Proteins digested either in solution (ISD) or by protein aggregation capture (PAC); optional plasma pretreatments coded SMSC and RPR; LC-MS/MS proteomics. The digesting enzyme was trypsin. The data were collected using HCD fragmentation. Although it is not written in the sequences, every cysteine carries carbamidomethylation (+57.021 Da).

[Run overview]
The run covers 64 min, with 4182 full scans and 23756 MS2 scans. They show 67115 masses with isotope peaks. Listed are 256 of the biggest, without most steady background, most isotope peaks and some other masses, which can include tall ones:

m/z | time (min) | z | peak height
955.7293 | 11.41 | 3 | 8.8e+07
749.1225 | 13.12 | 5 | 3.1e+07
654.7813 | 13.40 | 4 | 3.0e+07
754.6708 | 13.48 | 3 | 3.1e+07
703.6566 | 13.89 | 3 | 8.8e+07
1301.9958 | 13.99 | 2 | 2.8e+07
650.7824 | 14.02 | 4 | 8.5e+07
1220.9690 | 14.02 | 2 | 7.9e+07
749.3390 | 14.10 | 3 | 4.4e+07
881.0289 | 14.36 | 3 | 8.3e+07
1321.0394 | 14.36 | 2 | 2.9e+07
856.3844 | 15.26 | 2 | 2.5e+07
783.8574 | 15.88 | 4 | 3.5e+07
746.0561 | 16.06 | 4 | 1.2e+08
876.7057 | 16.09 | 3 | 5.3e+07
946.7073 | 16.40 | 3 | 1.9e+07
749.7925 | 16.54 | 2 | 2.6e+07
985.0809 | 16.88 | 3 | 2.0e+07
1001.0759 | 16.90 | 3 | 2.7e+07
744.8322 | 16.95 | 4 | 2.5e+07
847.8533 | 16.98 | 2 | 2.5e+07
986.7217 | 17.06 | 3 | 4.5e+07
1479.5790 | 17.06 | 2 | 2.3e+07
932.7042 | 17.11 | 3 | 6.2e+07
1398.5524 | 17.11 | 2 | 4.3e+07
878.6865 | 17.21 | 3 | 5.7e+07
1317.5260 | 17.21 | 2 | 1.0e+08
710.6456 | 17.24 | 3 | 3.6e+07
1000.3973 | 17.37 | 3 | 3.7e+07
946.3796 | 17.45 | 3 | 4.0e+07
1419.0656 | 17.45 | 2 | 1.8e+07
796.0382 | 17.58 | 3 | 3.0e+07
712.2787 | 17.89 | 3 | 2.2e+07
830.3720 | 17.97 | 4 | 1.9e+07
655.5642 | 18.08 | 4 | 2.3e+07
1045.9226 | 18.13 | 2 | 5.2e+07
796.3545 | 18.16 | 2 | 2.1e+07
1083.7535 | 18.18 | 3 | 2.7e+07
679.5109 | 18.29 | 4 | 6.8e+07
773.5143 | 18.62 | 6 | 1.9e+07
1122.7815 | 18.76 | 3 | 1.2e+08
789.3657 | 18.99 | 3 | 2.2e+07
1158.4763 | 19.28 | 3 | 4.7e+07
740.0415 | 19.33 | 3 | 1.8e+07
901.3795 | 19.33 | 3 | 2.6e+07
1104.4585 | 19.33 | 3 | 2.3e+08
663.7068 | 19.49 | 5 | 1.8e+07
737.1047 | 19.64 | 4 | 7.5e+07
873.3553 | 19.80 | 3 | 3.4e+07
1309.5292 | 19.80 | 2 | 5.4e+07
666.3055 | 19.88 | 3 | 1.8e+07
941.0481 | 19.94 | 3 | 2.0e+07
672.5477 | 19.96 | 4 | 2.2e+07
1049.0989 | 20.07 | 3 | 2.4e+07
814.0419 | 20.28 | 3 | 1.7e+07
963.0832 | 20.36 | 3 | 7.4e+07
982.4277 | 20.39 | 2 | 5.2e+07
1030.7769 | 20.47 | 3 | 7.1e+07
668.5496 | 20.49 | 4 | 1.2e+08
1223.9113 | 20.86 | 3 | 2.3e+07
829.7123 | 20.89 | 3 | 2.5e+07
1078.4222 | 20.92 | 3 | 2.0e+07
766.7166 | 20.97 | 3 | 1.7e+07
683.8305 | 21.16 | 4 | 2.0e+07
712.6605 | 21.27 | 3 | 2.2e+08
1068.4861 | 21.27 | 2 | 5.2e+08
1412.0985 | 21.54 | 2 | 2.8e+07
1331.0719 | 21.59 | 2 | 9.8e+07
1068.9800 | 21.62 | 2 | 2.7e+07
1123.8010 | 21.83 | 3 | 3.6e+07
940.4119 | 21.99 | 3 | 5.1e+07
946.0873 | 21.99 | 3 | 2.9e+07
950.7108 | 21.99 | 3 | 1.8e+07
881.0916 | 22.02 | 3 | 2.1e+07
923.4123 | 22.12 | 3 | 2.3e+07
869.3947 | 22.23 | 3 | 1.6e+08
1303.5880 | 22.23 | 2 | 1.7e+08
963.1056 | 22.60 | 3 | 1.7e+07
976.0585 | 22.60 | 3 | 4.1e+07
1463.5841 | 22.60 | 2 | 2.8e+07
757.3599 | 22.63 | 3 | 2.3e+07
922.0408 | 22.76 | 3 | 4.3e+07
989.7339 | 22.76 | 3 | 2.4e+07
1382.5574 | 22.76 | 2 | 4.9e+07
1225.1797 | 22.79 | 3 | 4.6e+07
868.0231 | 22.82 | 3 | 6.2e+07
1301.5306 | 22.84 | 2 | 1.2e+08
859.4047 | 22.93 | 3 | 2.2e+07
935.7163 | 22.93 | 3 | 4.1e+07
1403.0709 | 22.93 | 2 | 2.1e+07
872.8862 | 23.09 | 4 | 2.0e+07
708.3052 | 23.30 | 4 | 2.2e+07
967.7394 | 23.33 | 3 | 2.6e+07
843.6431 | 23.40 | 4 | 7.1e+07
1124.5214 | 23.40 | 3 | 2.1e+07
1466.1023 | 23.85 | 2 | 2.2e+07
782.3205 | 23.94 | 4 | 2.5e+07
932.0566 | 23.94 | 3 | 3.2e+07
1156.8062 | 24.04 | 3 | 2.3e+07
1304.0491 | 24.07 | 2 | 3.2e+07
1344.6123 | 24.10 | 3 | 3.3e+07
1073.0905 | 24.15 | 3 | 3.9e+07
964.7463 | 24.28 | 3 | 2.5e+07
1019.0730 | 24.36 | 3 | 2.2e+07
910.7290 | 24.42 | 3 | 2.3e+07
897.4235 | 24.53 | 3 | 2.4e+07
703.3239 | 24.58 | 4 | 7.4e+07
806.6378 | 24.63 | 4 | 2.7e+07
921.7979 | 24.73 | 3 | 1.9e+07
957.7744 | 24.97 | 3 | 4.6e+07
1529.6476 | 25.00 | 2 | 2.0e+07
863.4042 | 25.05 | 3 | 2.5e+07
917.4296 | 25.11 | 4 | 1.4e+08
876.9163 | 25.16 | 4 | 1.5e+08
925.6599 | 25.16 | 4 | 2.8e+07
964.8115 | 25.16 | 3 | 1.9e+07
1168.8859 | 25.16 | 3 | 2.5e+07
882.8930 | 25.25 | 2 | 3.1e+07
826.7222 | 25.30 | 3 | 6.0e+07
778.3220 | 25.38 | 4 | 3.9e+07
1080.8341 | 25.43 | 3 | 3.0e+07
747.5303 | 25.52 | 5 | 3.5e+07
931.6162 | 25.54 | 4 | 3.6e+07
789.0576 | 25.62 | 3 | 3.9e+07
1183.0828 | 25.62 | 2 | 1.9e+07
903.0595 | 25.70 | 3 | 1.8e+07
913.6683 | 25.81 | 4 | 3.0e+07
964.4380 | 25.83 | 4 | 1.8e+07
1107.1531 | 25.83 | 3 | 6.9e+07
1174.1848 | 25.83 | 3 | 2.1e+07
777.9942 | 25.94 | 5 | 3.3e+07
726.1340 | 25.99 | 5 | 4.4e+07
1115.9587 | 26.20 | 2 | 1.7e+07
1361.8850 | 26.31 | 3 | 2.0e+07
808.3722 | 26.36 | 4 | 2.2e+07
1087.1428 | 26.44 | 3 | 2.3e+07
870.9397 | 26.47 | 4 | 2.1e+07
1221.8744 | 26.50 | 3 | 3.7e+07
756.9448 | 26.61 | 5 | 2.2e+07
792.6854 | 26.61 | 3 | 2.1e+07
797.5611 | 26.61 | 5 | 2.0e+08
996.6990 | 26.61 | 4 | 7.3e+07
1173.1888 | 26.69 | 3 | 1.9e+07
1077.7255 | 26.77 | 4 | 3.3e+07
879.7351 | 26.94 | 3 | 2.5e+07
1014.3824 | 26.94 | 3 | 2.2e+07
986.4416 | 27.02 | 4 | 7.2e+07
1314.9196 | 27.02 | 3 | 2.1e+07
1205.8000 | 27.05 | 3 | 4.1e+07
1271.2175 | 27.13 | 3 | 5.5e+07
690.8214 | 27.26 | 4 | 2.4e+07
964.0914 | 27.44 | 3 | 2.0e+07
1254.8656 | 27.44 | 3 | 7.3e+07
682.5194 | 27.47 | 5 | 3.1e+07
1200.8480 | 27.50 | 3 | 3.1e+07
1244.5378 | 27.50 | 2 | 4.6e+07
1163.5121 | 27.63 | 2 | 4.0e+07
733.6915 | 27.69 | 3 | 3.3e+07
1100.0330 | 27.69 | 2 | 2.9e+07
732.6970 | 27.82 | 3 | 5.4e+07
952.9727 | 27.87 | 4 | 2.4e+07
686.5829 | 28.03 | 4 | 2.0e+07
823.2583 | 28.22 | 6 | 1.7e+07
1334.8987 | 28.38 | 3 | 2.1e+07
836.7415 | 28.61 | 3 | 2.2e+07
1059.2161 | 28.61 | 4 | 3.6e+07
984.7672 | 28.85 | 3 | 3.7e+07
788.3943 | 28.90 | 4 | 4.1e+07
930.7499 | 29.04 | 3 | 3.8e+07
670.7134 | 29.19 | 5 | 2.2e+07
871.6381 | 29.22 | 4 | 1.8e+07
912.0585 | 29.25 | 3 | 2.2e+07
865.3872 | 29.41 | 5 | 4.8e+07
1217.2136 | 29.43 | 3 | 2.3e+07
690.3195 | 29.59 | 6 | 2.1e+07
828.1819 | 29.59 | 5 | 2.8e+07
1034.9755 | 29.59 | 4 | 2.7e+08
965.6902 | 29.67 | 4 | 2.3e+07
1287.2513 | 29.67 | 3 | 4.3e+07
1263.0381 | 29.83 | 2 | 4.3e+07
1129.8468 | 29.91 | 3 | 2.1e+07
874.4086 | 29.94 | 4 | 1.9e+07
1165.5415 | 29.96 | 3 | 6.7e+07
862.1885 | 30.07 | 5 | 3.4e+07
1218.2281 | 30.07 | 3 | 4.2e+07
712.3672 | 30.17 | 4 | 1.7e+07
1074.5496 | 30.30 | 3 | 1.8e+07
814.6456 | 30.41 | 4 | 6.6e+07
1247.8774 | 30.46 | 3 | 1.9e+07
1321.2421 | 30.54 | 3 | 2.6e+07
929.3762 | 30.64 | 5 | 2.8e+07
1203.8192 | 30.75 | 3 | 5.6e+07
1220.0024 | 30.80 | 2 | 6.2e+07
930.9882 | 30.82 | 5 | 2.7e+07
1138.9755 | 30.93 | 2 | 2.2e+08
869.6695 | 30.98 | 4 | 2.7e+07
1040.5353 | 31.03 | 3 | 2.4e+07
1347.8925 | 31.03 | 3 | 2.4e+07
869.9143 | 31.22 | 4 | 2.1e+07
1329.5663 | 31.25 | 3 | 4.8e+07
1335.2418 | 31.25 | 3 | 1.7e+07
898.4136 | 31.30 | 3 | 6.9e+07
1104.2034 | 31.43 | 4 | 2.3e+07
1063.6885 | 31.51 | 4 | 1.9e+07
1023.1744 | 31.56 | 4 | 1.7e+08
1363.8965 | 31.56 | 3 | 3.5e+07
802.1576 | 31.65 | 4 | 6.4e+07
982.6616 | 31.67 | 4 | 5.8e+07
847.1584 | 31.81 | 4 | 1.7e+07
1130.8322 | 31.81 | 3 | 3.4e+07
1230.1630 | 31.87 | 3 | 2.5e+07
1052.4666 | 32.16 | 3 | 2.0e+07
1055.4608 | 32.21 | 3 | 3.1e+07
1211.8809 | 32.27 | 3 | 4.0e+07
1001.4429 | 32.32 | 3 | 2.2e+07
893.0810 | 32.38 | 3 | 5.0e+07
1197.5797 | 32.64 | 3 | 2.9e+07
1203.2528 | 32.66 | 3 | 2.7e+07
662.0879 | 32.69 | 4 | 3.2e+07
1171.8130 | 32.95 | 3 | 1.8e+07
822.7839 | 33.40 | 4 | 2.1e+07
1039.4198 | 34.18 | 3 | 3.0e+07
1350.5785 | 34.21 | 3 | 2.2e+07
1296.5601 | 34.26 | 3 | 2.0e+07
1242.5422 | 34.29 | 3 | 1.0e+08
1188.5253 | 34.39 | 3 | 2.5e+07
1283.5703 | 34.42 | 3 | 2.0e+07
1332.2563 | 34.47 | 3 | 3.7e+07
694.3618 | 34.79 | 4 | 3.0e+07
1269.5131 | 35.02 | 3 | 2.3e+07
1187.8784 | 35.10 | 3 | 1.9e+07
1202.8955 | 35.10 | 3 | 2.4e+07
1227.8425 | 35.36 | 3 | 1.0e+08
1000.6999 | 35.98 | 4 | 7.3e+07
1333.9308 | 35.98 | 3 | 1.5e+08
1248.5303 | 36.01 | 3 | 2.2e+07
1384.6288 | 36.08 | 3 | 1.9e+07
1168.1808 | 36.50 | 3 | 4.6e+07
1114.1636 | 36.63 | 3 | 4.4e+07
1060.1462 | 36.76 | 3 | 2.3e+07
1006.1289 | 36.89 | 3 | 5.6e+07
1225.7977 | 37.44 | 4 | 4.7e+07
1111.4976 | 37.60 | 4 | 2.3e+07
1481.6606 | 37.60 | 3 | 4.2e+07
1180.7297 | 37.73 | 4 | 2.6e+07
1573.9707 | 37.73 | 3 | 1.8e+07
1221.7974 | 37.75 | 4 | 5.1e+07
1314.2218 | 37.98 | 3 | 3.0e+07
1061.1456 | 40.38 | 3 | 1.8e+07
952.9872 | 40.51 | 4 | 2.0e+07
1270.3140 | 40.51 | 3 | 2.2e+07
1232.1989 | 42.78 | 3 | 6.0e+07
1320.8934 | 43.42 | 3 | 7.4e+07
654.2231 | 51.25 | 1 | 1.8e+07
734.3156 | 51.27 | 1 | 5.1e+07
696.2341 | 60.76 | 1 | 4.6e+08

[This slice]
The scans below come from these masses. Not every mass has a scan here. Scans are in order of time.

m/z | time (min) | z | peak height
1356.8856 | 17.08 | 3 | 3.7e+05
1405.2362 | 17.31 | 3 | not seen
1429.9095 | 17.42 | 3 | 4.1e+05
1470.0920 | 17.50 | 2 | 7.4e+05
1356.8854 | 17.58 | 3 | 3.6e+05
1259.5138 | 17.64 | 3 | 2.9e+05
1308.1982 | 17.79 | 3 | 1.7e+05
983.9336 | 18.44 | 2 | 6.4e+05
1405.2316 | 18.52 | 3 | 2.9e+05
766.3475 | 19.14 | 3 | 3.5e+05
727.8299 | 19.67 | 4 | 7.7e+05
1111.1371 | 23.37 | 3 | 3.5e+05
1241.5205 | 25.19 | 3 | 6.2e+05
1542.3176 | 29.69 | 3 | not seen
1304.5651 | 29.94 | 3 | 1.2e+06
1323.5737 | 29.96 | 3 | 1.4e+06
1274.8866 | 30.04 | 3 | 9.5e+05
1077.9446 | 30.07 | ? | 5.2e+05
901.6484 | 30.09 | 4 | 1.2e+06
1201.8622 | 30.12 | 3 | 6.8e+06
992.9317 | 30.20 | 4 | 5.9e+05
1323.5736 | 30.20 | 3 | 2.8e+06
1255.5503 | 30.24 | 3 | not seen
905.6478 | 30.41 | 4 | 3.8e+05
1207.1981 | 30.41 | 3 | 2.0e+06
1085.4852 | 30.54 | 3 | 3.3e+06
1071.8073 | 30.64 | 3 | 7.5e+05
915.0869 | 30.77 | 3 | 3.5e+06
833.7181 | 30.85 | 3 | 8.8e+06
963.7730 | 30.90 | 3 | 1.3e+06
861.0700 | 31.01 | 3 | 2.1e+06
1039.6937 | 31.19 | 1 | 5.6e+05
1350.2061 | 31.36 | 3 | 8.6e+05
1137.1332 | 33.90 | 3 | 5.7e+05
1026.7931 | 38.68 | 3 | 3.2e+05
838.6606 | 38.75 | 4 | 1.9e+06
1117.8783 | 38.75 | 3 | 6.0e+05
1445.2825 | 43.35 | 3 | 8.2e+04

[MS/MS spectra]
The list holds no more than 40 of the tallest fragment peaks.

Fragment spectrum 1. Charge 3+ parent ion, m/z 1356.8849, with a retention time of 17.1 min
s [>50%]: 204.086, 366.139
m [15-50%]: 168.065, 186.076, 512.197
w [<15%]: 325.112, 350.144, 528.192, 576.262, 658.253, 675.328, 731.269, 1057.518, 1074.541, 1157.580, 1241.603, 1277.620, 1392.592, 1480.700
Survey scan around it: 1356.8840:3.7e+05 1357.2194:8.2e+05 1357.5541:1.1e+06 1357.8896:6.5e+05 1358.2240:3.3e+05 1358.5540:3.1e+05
Proposed peptide: NATLVNEADK plus an N-glycan near 2994 Da; its composition is open
Estimated probability: 90%
Fragment ions:
168.07	ox HexNAc-2H2O
186.08	ox HexNAc-H2O
204.09	ox HexNAc
366.14	ox HexHexNAc
512.20	ox HexHexNAcFuc
528.19	ox Hex2HexNAc
576.26	y5
675.33	y6
1074.54	Y0
1277.62	Y1
1480.70	Y2

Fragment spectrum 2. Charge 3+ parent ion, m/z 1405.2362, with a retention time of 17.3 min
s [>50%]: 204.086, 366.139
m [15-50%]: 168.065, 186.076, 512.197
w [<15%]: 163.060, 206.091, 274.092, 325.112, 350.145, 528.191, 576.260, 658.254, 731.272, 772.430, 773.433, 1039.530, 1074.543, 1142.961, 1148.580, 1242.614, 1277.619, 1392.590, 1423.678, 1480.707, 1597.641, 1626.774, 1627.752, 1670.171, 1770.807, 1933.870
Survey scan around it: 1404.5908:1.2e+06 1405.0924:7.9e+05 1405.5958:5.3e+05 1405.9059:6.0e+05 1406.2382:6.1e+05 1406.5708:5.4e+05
Proposed peptide: unknown

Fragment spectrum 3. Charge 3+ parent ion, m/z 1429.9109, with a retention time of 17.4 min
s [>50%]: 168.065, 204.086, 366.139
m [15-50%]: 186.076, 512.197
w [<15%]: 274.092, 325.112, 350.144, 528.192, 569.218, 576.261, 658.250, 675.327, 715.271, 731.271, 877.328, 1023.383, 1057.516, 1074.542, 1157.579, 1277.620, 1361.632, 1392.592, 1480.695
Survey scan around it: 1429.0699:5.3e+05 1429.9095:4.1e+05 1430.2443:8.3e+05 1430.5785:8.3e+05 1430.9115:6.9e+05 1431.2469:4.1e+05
Proposed peptide: NATLVNEADK plus an N-glycan near 3211 Da; its composition is open, taking the precursor as the M+2 isotope peak
Estimated probability: 90%
Fragment ions:
168.07	ox HexNAc-2H2O
186.08	ox HexNAc-H2O
204.09	ox HexNAc
274.09	ox NeuAc-H2O
366.14	ox HexHexNAc
512.20	ox HexHexNAcFuc
528.19	ox Hex2HexNAc
576.26	y5
675.33	y6
1074.54	Y0
1277.62	Y1
1480.70	Y2

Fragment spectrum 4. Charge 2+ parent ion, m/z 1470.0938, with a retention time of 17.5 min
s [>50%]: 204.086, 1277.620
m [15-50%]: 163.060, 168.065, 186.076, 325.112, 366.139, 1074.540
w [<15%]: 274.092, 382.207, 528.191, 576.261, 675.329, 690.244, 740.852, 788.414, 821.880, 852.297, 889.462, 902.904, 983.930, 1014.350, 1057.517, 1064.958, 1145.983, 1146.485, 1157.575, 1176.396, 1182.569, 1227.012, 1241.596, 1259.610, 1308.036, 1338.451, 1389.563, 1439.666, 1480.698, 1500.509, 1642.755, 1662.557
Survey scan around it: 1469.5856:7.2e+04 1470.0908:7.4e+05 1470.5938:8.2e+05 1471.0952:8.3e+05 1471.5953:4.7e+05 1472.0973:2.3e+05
Proposed peptide: NATLVNEADK carrying about 1865 Da of N-glycan of unsettled composition
Estimated probability: 90%
Fragment ions:
168.07	ox HexNAc-2H2O
186.08	ox HexNAc-H2O
204.09	ox HexNAc
366.14	ox HexHexNAc
382.21	b4-H2O
528.19	ox Hex2HexNAc
576.26	y5
675.33	y6
740.85	Y2++
788.41	y7
821.88	Y3++
889.46	y8
902.90	Y4++
983.93	Y5++
1074.54	Y0
1277.62	Y1
1480.70	Y2
1642.76	Y3

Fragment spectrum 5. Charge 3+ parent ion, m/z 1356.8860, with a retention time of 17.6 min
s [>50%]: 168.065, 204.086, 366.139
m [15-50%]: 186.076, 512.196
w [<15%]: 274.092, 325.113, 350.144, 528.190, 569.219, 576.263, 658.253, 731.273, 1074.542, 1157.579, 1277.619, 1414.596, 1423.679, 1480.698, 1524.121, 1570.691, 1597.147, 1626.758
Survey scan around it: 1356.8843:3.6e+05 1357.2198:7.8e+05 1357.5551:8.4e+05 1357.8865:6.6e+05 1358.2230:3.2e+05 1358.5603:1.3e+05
Proposed peptide: none found

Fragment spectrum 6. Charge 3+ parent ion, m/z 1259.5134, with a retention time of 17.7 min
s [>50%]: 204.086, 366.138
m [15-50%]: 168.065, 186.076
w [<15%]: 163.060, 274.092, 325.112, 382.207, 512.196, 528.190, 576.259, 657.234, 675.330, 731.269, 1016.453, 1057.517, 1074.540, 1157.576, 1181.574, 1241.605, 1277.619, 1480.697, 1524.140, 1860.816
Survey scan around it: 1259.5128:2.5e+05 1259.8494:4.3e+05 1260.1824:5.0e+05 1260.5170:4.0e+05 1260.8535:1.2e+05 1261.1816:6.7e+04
Proposed peptide: N[+2701.9833]ATLVNEADK
Estimated probability: 90%
Fragment ions:
168.07	ox HexNAc-2H2O
186.08	ox HexNAc-H2O
204.09	ox HexNAc
366.14	ox HexHexNAc
382.21	b4-H2O
512.20	ox HexHexNAcFuc
528.19	ox Hex2HexNAc
576.26	y5
675.33	y6
1074.54	Y0
1277.62	Y1
1480.70	Y2

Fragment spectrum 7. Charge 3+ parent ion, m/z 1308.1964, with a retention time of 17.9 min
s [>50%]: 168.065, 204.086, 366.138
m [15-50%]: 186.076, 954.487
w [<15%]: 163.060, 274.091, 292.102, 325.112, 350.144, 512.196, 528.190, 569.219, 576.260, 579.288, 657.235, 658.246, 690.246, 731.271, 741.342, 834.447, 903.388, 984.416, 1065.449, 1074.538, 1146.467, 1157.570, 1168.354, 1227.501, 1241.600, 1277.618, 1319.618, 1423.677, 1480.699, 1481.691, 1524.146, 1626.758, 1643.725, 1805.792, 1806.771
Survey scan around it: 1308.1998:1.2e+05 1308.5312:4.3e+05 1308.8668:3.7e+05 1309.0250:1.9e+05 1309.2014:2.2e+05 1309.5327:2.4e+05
Proposed peptide: none found

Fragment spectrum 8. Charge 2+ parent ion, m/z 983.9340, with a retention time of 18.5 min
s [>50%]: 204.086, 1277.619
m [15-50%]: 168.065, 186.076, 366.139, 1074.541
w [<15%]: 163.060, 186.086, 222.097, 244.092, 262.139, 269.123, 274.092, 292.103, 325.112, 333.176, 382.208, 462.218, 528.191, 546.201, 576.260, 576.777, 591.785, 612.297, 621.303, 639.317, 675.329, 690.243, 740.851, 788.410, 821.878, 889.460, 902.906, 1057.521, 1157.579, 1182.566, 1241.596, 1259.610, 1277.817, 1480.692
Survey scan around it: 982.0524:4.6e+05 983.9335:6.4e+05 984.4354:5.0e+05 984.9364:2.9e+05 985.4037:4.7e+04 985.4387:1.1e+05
Proposed peptide: NATLVNEADK with an N-glycan of about 892 Da, composition not settled
Estimated probability: 90%
Fragment ions:
168.07	ox HexNAc-2H2O
186.08	ox HexNAc-H2O
186.09	b2
204.09	ox HexNAc
244.09	int(NE)
262.14	y2
269.12	b3-H2O
333.18	y3
366.14	ox HexHexNAc
382.21	b4-H2O
462.22	y4
528.19	ox Hex2HexNAc
576.26	y5
639.32	Y1++
675.33	y6
740.85	Y2++
788.41	y7
821.88	Y3++
889.46	y8
902.91	Y4++
1074.54	Y0
1277.62	Y1
1480.69	Y2

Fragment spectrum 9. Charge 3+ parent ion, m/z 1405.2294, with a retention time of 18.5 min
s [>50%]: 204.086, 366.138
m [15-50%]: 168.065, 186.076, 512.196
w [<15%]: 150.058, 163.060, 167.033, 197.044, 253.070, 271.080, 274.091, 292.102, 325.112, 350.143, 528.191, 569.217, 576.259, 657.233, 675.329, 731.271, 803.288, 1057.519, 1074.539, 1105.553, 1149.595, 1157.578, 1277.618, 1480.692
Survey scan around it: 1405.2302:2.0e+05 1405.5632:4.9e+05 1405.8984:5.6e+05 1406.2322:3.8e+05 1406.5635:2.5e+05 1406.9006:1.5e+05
Proposed peptide: NATLVNEADK, glycosylated (about 3139 Da of glycan, composition uncertain)
Estimated probability: 90%
Fragment ions:
168.07	ox HexNAc-2H2O
186.08	ox HexNAc-H2O
204.09	ox HexNAc
274.09	ox NeuAc-H2O
292.10	ox NeuAc
366.14	ox HexHexNAc
512.20	ox HexHexNAcFuc
528.19	ox Hex2HexNAc
576.26	y5
657.23	ox HexHexNAcNeuAc
675.33	y6
1074.54	Y0
1277.62	Y1
1480.69	Y2

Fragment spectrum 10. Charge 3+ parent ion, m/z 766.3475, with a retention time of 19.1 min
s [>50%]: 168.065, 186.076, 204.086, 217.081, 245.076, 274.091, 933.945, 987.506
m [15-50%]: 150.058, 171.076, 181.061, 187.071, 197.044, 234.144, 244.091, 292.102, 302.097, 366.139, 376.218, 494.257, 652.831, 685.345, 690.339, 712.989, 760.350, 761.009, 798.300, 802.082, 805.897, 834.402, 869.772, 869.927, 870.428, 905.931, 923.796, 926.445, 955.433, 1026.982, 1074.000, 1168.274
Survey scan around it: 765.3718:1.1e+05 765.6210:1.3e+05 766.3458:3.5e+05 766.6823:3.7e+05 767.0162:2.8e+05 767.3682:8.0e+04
Proposed peptide: DEGEGAAGAGDHKDPSLGAGEAASK
Estimated probability: 90%
Fragment ions:
187.07	int(EG)
217.08	a2
234.14	y2
244.09	int(GEG)
245.08	b2
302.10	b3
376.22	y4
494.26	y11++
690.34	y8
805.90	y17++
834.40	y18++
869.93	y19++
870.43	y19++ isotope
933.95	y21++
987.51	y11
1026.98	y23++

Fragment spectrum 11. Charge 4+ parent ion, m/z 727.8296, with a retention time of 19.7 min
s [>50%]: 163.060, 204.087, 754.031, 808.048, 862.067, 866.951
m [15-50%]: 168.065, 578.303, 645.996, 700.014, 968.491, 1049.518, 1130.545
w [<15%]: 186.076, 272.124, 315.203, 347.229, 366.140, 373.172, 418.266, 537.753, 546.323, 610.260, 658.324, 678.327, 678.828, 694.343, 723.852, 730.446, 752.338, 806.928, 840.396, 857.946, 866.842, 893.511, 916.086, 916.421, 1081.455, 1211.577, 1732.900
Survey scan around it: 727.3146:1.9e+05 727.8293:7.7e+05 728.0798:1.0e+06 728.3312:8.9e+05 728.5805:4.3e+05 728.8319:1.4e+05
Proposed peptide: RN[+1378.4757]QTHYALQASLK
Estimated probability: 90%
Fragment ions:
168.07	ox HexNAc-2H2O
186.08	ox HexNAc-H2O
204.09	ox HexNAc
347.23	y3
366.14	ox HexHexNAc
418.27	y4
546.32	y5
578.30	Y1+++
646.00	Y2+++
700.01	Y3+++
730.45	y7
754.03	Y4+++
808.05	Y5+++
866.95	Y1++
893.51	y8
968.49	Y2++
1049.52	Y3++
1130.55	Y4++
1211.58	Y5++
1732.90	Y1

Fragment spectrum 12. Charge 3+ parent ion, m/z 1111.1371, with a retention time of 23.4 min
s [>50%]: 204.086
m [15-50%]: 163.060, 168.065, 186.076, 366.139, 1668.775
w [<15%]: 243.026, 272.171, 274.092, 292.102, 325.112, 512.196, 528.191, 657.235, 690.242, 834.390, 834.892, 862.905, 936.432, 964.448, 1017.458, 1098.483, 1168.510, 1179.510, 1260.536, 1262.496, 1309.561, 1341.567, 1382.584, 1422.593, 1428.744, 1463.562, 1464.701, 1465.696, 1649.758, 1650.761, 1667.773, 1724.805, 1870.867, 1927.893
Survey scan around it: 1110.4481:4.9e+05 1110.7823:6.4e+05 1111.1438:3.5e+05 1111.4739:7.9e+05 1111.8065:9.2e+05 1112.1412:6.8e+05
Proposed peptide: no peptide assigned

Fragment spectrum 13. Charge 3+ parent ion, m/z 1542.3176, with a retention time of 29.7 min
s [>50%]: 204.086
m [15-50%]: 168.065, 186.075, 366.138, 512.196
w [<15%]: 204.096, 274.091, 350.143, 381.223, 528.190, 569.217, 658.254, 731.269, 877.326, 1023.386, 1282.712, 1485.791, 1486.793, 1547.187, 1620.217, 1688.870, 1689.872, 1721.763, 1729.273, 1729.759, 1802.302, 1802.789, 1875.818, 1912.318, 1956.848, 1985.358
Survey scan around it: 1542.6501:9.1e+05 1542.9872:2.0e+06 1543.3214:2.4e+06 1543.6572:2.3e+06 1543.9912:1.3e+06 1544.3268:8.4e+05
Proposed peptide: not identified

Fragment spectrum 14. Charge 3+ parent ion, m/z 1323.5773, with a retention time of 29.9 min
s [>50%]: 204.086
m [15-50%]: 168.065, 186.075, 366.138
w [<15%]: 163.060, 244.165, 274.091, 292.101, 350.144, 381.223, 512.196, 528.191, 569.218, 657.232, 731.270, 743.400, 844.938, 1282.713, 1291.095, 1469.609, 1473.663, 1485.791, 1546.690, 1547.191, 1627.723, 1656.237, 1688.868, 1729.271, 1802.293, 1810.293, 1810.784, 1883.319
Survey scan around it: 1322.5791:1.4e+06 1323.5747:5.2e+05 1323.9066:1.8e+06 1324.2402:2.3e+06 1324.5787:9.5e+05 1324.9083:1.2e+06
Proposed peptide: AEFNITLIHPK, glycosylated (about 2686 Da of glycan, composition uncertain)
Estimated probability: 90%
Fragment ions:
168.07	ox HexNAc-2H2O
186.08	ox HexNAc-H2O
204.09	ox HexNAc
244.17	y2
366.14	ox HexHexNAc
381.22	y3
512.20	ox HexHexNAcFuc
528.19	ox Hex2HexNAc
743.40	Y1++
844.94	Y2++
1282.71	Y0
1485.79	Y1
1688.87	Y2

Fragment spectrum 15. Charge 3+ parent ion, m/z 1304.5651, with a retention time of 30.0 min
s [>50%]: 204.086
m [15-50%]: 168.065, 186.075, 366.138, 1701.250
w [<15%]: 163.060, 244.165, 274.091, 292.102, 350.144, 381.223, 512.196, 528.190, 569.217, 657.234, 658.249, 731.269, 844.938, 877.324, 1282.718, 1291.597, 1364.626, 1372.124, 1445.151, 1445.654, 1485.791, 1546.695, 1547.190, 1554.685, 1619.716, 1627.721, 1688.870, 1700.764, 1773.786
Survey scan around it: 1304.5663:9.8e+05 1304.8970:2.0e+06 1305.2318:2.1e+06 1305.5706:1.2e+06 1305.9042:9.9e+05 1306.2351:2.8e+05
Proposed peptide: AEFN[+2627.9465]ITLIHPK selected as M+1
Estimated probability: 90%
Fragment ions:
168.07	ox HexNAc-2H2O
186.08	ox HexNAc-H2O
204.09	ox HexNAc
244.17	y2
274.09	ox NeuAc-H2O
292.10	ox NeuAc
366.14	ox HexHexNAc
381.22	y3
512.20	ox HexHexNAcFuc
528.19	ox Hex2HexNAc
657.23	ox HexHexNAcNeuAc
844.94	Y2++
1282.72	Y0
1485.79	Y1
1688.87	Y2

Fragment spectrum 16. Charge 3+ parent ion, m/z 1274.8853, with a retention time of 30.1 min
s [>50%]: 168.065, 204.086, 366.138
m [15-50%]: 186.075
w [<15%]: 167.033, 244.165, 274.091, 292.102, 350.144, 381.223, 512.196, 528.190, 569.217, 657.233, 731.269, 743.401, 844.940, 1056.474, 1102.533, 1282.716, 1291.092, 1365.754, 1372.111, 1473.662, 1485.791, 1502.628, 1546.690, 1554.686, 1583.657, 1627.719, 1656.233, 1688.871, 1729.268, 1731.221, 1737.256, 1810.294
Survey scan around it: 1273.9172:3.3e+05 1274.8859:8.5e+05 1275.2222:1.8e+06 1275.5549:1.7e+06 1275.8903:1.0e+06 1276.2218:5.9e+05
Proposed peptide: AEFNITLIHPK carrying about 2540 Da of N-glycan of unsettled composition
Estimated probability: 90%
Fragment ions:
168.07	ox HexNAc-2H2O
186.08	ox HexNAc-H2O
204.09	ox HexNAc
244.17	y2
366.14	ox HexHexNAc
381.22	y3
512.20	ox HexHexNAcFuc
528.19	ox Hex2HexNAc
743.40	Y1++
844.94	Y2++
1282.72	Y0
1485.79	Y1
1688.87	Y2

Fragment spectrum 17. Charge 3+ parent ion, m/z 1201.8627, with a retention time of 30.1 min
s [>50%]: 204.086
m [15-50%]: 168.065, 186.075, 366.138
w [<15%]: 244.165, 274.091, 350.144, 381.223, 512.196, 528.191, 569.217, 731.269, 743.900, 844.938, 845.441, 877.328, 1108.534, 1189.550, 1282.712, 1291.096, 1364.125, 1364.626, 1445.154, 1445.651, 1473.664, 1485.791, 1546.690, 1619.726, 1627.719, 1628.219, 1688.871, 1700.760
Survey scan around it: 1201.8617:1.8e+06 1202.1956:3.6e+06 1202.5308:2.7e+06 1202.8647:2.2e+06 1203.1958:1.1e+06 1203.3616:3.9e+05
Proposed peptide: AEFNITLIHPK, glycosylated (about 2321 Da of glycan, composition uncertain)
Estimated probability: 90%
Fragment ions:
168.07	ox HexNAc-2H2O
186.08	ox HexNAc-H2O
204.09	ox HexNAc
244.17	y2
366.14	ox HexHexNAc
381.22	y3
512.20	ox HexHexNAcFuc
528.19	ox Hex2HexNAc
844.94	Y2++
845.44	Y2++ isotope
1282.71	Y0
1485.79	Y1
1688.87	Y2

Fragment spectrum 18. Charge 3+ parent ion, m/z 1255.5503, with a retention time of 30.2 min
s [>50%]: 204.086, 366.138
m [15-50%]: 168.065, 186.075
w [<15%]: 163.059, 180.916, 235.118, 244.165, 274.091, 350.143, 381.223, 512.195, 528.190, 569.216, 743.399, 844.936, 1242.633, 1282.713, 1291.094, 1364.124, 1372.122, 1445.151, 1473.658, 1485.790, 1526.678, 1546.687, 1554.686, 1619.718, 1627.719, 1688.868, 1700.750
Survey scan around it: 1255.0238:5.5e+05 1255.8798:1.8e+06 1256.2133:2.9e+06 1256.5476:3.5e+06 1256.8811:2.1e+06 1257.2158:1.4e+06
Proposed peptide: AEFNITLIHPK plus an N-glycan near 2482 Da; its composition is open
Estimated probability: 90%
Fragment ions:
168.07	ox HexNAc-2H2O
186.08	ox HexNAc-H2O
204.09	ox HexNAc
235.12	int(HP)
244.17	y2
274.09	ox NeuAc-H2O
366.14	ox HexHexNAc
381.22	y3
528.19	ox Hex2HexNAc
743.40	Y1++
844.94	Y2++
1282.71	Y0
1485.79	Y1
1688.87	Y2

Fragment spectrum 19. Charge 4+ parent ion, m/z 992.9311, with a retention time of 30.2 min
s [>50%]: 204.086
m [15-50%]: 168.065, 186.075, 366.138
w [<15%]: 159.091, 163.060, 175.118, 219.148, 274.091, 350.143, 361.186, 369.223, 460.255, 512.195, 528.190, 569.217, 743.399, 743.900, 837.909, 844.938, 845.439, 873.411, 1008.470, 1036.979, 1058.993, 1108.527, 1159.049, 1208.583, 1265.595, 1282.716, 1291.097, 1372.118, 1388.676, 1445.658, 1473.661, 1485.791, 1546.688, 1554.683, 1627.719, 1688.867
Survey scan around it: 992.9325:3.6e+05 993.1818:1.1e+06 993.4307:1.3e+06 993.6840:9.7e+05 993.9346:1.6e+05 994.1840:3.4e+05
Proposed peptide: unassigned

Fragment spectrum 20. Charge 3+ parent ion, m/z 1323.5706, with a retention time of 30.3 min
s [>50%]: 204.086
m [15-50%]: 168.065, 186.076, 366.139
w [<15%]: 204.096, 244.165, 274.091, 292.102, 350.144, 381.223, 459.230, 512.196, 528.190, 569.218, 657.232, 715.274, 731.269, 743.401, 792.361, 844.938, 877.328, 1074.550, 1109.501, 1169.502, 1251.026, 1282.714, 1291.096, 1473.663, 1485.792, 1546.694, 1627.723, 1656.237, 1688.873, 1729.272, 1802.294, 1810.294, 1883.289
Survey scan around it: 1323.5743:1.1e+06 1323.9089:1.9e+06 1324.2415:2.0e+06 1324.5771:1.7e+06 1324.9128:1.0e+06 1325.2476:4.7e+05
Proposed peptide: AEFNITLIHPK with an N-glycan of about 2686 Da, composition not settled
Estimated probability: 90%
Fragment ions:
168.07	ox HexNAc-2H2O
186.08	ox HexNAc-H2O
204.09	ox HexNAc
244.17	y2
366.14	ox HexHexNAc
381.22	y3
512.20	ox HexHexNAcFuc
528.19	ox Hex2HexNAc
743.40	Y1++
844.94	Y2++
1282.71	Y0
1485.79	Y1
1688.87	Y2

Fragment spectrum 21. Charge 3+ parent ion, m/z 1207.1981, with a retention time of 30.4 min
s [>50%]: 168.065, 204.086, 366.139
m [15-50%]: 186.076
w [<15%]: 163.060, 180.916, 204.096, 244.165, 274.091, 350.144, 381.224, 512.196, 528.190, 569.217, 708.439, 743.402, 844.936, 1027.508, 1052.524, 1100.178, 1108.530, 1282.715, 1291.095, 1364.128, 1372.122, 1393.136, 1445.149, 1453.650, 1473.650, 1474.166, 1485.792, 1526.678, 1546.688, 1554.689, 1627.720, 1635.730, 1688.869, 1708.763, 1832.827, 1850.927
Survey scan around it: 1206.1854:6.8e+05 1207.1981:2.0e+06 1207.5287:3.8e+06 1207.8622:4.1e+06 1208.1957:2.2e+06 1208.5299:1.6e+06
Proposed peptide: AEFN[+2336.8511]ITLIHPK
Estimated probability: 90%
Fragment ions:
168.07	ox HexNAc-2H2O
186.08	ox HexNAc-H2O
204.09	ox HexNAc
244.17	y2
366.14	ox HexHexNAc
381.22	y3
512.20	ox HexHexNAcFuc
528.19	ox Hex2HexNAc
708.44	y6
743.40	Y1++
844.94	Y2++
1282.72	Y0
1485.79	Y1
1688.87	Y2
1850.93	Y3

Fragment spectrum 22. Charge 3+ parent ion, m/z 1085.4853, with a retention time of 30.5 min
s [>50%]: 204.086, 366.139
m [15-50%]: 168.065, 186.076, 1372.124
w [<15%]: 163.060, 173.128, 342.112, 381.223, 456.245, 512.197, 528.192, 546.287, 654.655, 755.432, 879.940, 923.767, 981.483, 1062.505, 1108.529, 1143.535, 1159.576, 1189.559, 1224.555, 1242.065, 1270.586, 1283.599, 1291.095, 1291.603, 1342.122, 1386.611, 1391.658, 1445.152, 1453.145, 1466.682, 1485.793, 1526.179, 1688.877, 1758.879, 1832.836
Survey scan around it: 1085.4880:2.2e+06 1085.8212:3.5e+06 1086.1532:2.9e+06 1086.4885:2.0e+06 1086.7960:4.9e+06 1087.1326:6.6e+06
Proposed peptide: not identified

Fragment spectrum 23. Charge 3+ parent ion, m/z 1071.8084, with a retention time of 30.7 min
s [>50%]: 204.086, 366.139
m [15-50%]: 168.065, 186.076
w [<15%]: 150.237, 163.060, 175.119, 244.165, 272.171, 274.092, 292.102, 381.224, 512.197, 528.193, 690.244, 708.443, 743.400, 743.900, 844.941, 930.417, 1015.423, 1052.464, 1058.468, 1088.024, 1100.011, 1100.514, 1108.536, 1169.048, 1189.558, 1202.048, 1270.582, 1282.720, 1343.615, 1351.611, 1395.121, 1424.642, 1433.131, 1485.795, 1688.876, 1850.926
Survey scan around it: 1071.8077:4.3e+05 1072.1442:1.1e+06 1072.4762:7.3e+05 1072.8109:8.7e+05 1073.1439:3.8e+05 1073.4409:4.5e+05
Proposed peptide: AEFNITLIHPK carrying about 1931 Da of N-glycan of unsettled composition
Estimated probability: 90%
Fragment ions:
168.07	ox HexNAc-2H2O
186.08	ox HexNAc-H2O
204.09	ox HexNAc
244.17	y2
366.14	ox HexHexNAc
381.22	y3
512.20	ox HexHexNAcFuc
528.19	ox Hex2HexNAc
708.44	y6
743.40	Y1++
743.90	Y1++ isotope
844.94	Y2++
1088.02	Y5++
1282.72	Y0
1485.80	Y1
1688.88	Y2
1850.93	Y3

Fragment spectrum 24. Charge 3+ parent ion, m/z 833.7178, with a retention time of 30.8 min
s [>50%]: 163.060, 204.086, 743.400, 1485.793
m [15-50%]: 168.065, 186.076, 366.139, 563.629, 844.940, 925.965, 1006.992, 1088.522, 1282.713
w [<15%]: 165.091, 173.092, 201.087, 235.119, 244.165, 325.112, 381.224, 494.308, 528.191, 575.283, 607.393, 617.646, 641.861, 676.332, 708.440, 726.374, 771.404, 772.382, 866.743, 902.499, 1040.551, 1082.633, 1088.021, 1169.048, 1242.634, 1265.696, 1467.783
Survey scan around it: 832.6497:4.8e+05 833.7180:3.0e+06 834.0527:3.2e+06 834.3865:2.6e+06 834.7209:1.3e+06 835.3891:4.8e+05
Proposed peptide: AEFN[+1216.4229]ITLIHPK
Estimated probability: 90%
Fragment ions:
168.07	ox HexNAc-2H2O
173.09	a2
186.08	ox HexNAc-H2O
201.09	b2
204.09	ox HexNAc
235.12	int(HP)
244.17	y2
366.14	ox HexHexNAc
381.22	y3
494.31	y4
528.19	ox Hex2HexNAc
563.63	Y2+++
575.28	b5
607.39	y5
617.65	Y3+++
641.86	Y0++
676.33	b6
708.44	y6
743.40	Y1++
771.40	b7-H2O
772.38	b7-NH3
844.94	Y2++
902.50	b8
925.97	Y3++
1006.99	Y4++
1082.63	y9
1088.02	Y5++
1088.52	Y5++ isotope
1282.71	Y0
1485.79	Y1

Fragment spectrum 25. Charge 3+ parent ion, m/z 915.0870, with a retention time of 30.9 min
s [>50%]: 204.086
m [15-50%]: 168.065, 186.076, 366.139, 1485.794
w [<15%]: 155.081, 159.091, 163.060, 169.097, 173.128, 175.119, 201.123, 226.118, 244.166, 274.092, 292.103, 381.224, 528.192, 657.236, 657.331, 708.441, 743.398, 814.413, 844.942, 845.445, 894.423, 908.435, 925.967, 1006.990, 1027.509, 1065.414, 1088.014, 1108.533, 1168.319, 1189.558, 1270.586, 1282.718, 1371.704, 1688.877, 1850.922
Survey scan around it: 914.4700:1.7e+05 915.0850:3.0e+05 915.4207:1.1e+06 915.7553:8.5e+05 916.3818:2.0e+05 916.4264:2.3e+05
Proposed peptide: AEFNITLIHPK plus an N-glycan near 1461 Da; its composition is open
Estimated probability: 90%
Fragment ions:
168.07	ox HexNAc-2H2O
186.08	ox HexNAc-H2O
204.09	ox HexNAc
244.17	y2
366.14	ox HexHexNAc
381.22	y3
528.19	ox Hex2HexNAc
708.44	y6
743.40	Y1++
844.94	Y2++
845.45	Y2++ isotope
925.97	Y3++
1006.99	Y4++
1088.01	Y5++
1282.72	Y0
1485.79	Y1
1688.88	Y2
1850.92	Y3

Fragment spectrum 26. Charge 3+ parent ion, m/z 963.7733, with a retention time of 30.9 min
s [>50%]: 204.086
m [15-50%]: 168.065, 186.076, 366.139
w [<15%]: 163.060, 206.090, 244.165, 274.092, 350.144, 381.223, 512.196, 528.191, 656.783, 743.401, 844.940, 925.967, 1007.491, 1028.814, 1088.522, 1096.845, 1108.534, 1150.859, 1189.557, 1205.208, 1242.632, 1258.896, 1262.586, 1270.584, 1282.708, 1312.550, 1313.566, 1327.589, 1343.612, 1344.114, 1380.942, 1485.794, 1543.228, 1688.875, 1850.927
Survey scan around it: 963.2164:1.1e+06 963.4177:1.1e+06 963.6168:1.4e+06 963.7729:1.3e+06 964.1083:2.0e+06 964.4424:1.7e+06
Proposed peptide: AEFN[+1606.5867]ITLIHPK
Estimated probability: 90%
Fragment ions:
168.07	ox HexNAc-2H2O
186.08	ox HexNAc-H2O
204.09	ox HexNAc
244.17	y2
366.14	ox HexHexNAc
381.22	y3
512.20	ox HexHexNAcFuc
528.19	ox Hex2HexNAc
743.40	Y1++
844.94	Y2++
925.97	Y3++
1282.71	Y0
1485.79	Y1
1688.88	Y2
1850.93	Y3

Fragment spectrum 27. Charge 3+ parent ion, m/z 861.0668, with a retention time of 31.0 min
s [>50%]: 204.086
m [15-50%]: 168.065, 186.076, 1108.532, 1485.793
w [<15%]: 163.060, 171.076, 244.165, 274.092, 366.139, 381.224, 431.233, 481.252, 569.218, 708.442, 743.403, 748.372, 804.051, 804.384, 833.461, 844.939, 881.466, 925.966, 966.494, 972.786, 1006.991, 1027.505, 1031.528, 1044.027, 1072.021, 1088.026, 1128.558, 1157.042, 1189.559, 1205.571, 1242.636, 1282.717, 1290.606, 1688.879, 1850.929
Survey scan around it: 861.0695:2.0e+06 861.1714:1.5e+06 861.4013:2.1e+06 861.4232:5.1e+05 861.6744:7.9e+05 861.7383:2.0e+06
Proposed peptide: AEFN[+1298.4760]ITLIHPK
Estimated probability: 90%
Fragment ions:
168.07	ox HexNAc-2H2O
186.08	ox HexNAc-H2O
204.09	ox HexNAc
244.17	y2
366.14	ox HexHexNAc
381.22	y3
708.44	y6
743.40	Y1++
844.94	Y2++
925.97	Y3++
1006.99	Y4++
1088.03	Y5++
1282.72	Y0
1485.79	Y1
1688.88	Y2
1850.93	Y3

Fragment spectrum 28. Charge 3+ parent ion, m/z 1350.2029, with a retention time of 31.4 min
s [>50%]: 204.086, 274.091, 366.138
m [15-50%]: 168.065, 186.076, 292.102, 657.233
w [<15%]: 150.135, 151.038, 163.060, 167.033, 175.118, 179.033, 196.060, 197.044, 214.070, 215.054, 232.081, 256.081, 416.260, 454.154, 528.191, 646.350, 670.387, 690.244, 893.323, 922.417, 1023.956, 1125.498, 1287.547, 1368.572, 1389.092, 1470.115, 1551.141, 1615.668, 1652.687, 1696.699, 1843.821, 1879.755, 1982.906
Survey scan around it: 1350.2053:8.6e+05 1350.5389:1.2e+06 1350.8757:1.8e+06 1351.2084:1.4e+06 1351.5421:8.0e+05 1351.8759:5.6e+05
Proposed peptide: GTFTDCALANM[+15.9949]TEQIR carrying about 2205 Da of N-glycan of unsettled composition
Estimated probability: 90%
Fragment ions:
168.07	ox HexNAc-2H2O
175.12	y1
186.08	ox HexNAc-H2O
204.09	ox HexNAc
274.09	ox NeuAc-H2O
292.10	ox NeuAc
366.14	ox HexHexNAc
416.26	y3
528.19	ox Hex2HexNAc
646.35	y5
657.23	ox HexHexNAcNeuAc
922.42	Y0++
1023.96	Y1++
1125.50	Y2++
1287.55	Y4++
1368.57	Y5++
1652.69	b15-NH3
1843.82	Y0

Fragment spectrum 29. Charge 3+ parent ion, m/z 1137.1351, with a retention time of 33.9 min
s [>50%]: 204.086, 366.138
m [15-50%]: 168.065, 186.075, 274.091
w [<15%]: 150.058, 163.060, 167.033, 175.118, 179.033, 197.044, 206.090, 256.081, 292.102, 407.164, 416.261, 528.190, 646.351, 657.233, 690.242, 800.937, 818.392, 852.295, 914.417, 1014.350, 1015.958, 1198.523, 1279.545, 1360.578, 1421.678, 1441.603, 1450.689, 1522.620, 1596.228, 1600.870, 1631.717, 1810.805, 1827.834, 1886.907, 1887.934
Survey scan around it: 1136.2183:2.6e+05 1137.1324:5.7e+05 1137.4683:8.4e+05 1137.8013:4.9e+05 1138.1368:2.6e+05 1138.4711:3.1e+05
Proposed peptide: GTFTDCALANMTEQIR plus an N-glycan near 1582 Da; its composition is open
Estimated probability: 90%
Fragment ions:
168.07	ox HexNAc-2H2O
175.12	y1
186.08	ox HexNAc-H2O
204.09	ox HexNAc
366.14	ox HexHexNAc
416.26	y3
528.19	ox Hex2HexNAc
646.35	y5
914.42	Y0++
1015.96	Y1++
1198.52	Y3++
1279.55	Y4++
1360.58	Y5++
1421.68	y12
1522.62	b14-H2O
1827.83	Y0

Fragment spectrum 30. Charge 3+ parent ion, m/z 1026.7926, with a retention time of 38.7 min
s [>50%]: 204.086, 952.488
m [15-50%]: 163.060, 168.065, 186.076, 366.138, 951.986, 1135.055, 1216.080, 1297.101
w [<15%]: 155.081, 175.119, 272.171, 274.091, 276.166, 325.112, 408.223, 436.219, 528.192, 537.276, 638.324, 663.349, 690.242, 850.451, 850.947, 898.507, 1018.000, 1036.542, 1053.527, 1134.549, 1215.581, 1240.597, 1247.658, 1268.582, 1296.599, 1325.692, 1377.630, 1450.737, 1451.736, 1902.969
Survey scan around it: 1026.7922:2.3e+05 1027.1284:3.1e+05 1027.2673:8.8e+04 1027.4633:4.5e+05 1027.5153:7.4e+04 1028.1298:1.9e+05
Proposed peptide: GPLANPIWNVTGFTGR, glycosylated (about 1378 Da of glycan, composition uncertain)
Estimated probability: 90%
Fragment ions:
155.08	b2
168.07	ox HexNAc-2H2O
175.12	y1
186.08	ox HexNAc-H2O
204.09	ox HexNAc
366.14	ox HexHexNAc
436.22	b5-NH3
528.19	ox Hex2HexNAc
537.28	y5
638.32	y6
850.45	Y0++
850.95	Y0++ isotope
951.99	Y1++
952.49	Y1++ isotope
1053.53	Y2++
1134.55	Y3++
1135.06	Y3++ isotope
1215.58	Y4++
1247.66	y11
1296.60	Y5++
1297.10	Y5++ isotope
1450.74	b14-H2O
1451.74	b14-NH3
1902.97	Y1

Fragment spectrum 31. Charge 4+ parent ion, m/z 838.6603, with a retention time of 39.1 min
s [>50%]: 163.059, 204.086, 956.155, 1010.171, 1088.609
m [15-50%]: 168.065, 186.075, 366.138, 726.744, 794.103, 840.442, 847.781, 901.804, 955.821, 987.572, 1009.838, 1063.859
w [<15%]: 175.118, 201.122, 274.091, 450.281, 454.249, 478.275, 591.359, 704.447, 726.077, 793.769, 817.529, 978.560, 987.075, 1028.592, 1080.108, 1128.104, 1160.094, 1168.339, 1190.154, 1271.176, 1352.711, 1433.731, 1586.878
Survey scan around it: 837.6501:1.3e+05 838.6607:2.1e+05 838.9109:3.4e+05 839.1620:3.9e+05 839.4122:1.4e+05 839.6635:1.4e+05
Proposed peptide: ILNHLLLFVN[+1378.4757]QTLAAHR
Estimated probability: 90%
Fragment ions:
168.07	ox HexNAc-2H2O
175.12	y1
186.08	ox HexNAc-H2O
204.09	ox HexNAc
366.14	ox HexHexNAc
450.28	a4
454.25	y4
478.28	b4
591.36	b5
704.45	b6
726.08	Y1+++
793.77	Y2+++
794.10	Y2+++ isotope
817.53	b7
847.78	Y3+++
901.80	Y4+++
955.82	Y5+++
956.16	Y5+++ isotope
987.08	Y0++
987.57	Y0++ isotope
1088.61	Y1++
1190.15	Y2++
1271.18	Y3++

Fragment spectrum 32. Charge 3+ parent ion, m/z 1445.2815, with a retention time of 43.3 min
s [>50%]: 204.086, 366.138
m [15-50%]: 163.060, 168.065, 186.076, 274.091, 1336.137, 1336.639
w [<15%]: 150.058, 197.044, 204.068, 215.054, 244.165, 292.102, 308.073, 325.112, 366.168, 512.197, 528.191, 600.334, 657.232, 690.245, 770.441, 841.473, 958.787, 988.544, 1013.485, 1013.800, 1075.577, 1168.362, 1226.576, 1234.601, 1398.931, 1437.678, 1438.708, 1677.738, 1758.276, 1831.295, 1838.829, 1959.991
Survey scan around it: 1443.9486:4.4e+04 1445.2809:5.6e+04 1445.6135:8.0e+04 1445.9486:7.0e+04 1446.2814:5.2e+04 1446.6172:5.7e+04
Proposed peptide: CM[+15.9949]WSSALNSLNLSFAGLEQVPK plus an N-glycan near 1865 Da; its composition is open, taking the precursor as the M+1 isotope peak
Estimated probability: 90%
Fragment ions:
168.07	ox HexNAc-2H2O
186.08	ox HexNAc-H2O
204.09	ox HexNAc
244.17	y2
308.07	b2
366.14	ox HexHexNAc
528.19	ox Hex2HexNAc
600.33	y5
770.44	y7
841.47	y8
958.79	Y2+++
988.54	y9
1075.58	y10
1234.60	Y0++
1336.14	Y1++
1336.64	Y1++ isotope
1437.68	Y2++

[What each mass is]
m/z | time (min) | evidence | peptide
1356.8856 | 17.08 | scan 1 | NATLVNEADK carrying about 2994 Da of N-glycan of unsettled composition
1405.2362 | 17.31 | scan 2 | unassigned
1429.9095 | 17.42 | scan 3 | NATLVNEADK carrying about 3211 Da of N-glycan of unsettled composition, taking the precursor as the M+2 isotope peak
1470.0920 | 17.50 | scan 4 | NATLVNEADK plus an N-glycan near 1865 Da; its composition is open
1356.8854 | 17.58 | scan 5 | unassigned
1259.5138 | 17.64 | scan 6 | N[+2701.9833]ATLVNEADK
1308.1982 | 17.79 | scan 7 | unassigned
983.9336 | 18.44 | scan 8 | NATLVNEADK plus an N-glycan near 892 Da; its composition is open
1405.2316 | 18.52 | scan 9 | NATLVNEADK plus an N-glycan near 3139 Da; its composition is open
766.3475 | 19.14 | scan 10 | DEGEGAAGAGDHKDPSLGAGEAASK
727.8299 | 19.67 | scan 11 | RN[+1378.4757]QTHYALQASLK
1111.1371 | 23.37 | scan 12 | unassigned
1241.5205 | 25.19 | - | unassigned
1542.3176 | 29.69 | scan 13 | unassigned
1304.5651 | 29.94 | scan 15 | AEFN[+2627.9465]ITLIHPK selected as M+1
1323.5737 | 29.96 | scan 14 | AEFNITLIHPK with an N-glycan of about 2686 Da, composition not settled
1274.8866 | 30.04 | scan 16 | AEFNITLIHPK carrying about 2540 Da of N-glycan of unsettled composition
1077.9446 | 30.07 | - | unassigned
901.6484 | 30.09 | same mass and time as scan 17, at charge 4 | AEFNITLIHPK with an N-glycan of about 2321 Da, composition not settled
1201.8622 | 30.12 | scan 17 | AEFNITLIHPK with an N-glycan of about 2321 Da, composition not settled
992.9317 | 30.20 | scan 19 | unassigned
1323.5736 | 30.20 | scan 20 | AEFNITLIHPK, glycosylated (about 2686 Da of glycan, composition uncertain)
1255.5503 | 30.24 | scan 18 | AEFNITLIHPK, glycosylated (about 2482 Da of glycan, composition uncertain)
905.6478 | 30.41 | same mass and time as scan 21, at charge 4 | AEFN[+2336.8511]ITLIHPK
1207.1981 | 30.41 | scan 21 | AEFN[+2336.8511]ITLIHPK
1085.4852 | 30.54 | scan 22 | unassigned
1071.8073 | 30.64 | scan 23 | AEFNITLIHPK plus an N-glycan near 1931 Da; its composition is open
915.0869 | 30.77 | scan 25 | AEFNITLIHPK carrying about 1461 Da of N-glycan of unsettled composition
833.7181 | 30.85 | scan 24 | AEFN[+1216.4229]ITLIHPK
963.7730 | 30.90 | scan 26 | AEFN[+1606.5867]ITLIHPK
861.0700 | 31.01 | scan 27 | AEFN[+1298.4760]ITLIHPK
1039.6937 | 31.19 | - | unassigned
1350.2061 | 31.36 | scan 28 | GTFTDCALANM[+15.9949]TEQIR plus an N-glycan near 2205 Da; its composition is open
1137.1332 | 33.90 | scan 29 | GTFTDCALANMTEQIR with an N-glycan of about 1582 Da, composition not settled
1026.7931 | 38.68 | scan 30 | GPLANPIWNVTGFTGR carrying about 1378 Da of N-glycan of unsettled composition
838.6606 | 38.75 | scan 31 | ILNHLLLFVN[+1378.4757]QTLAAHR
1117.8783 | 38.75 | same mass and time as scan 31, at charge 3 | ILNHLLLFVN[+1378.4757]QTLAAHR
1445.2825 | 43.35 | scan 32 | CM[+15.9949]WSSALNSLNLSFAGLEQVPK with an N-glycan of about 1865 Da, composition not settled, taking the precursor as the M+1 isotope peak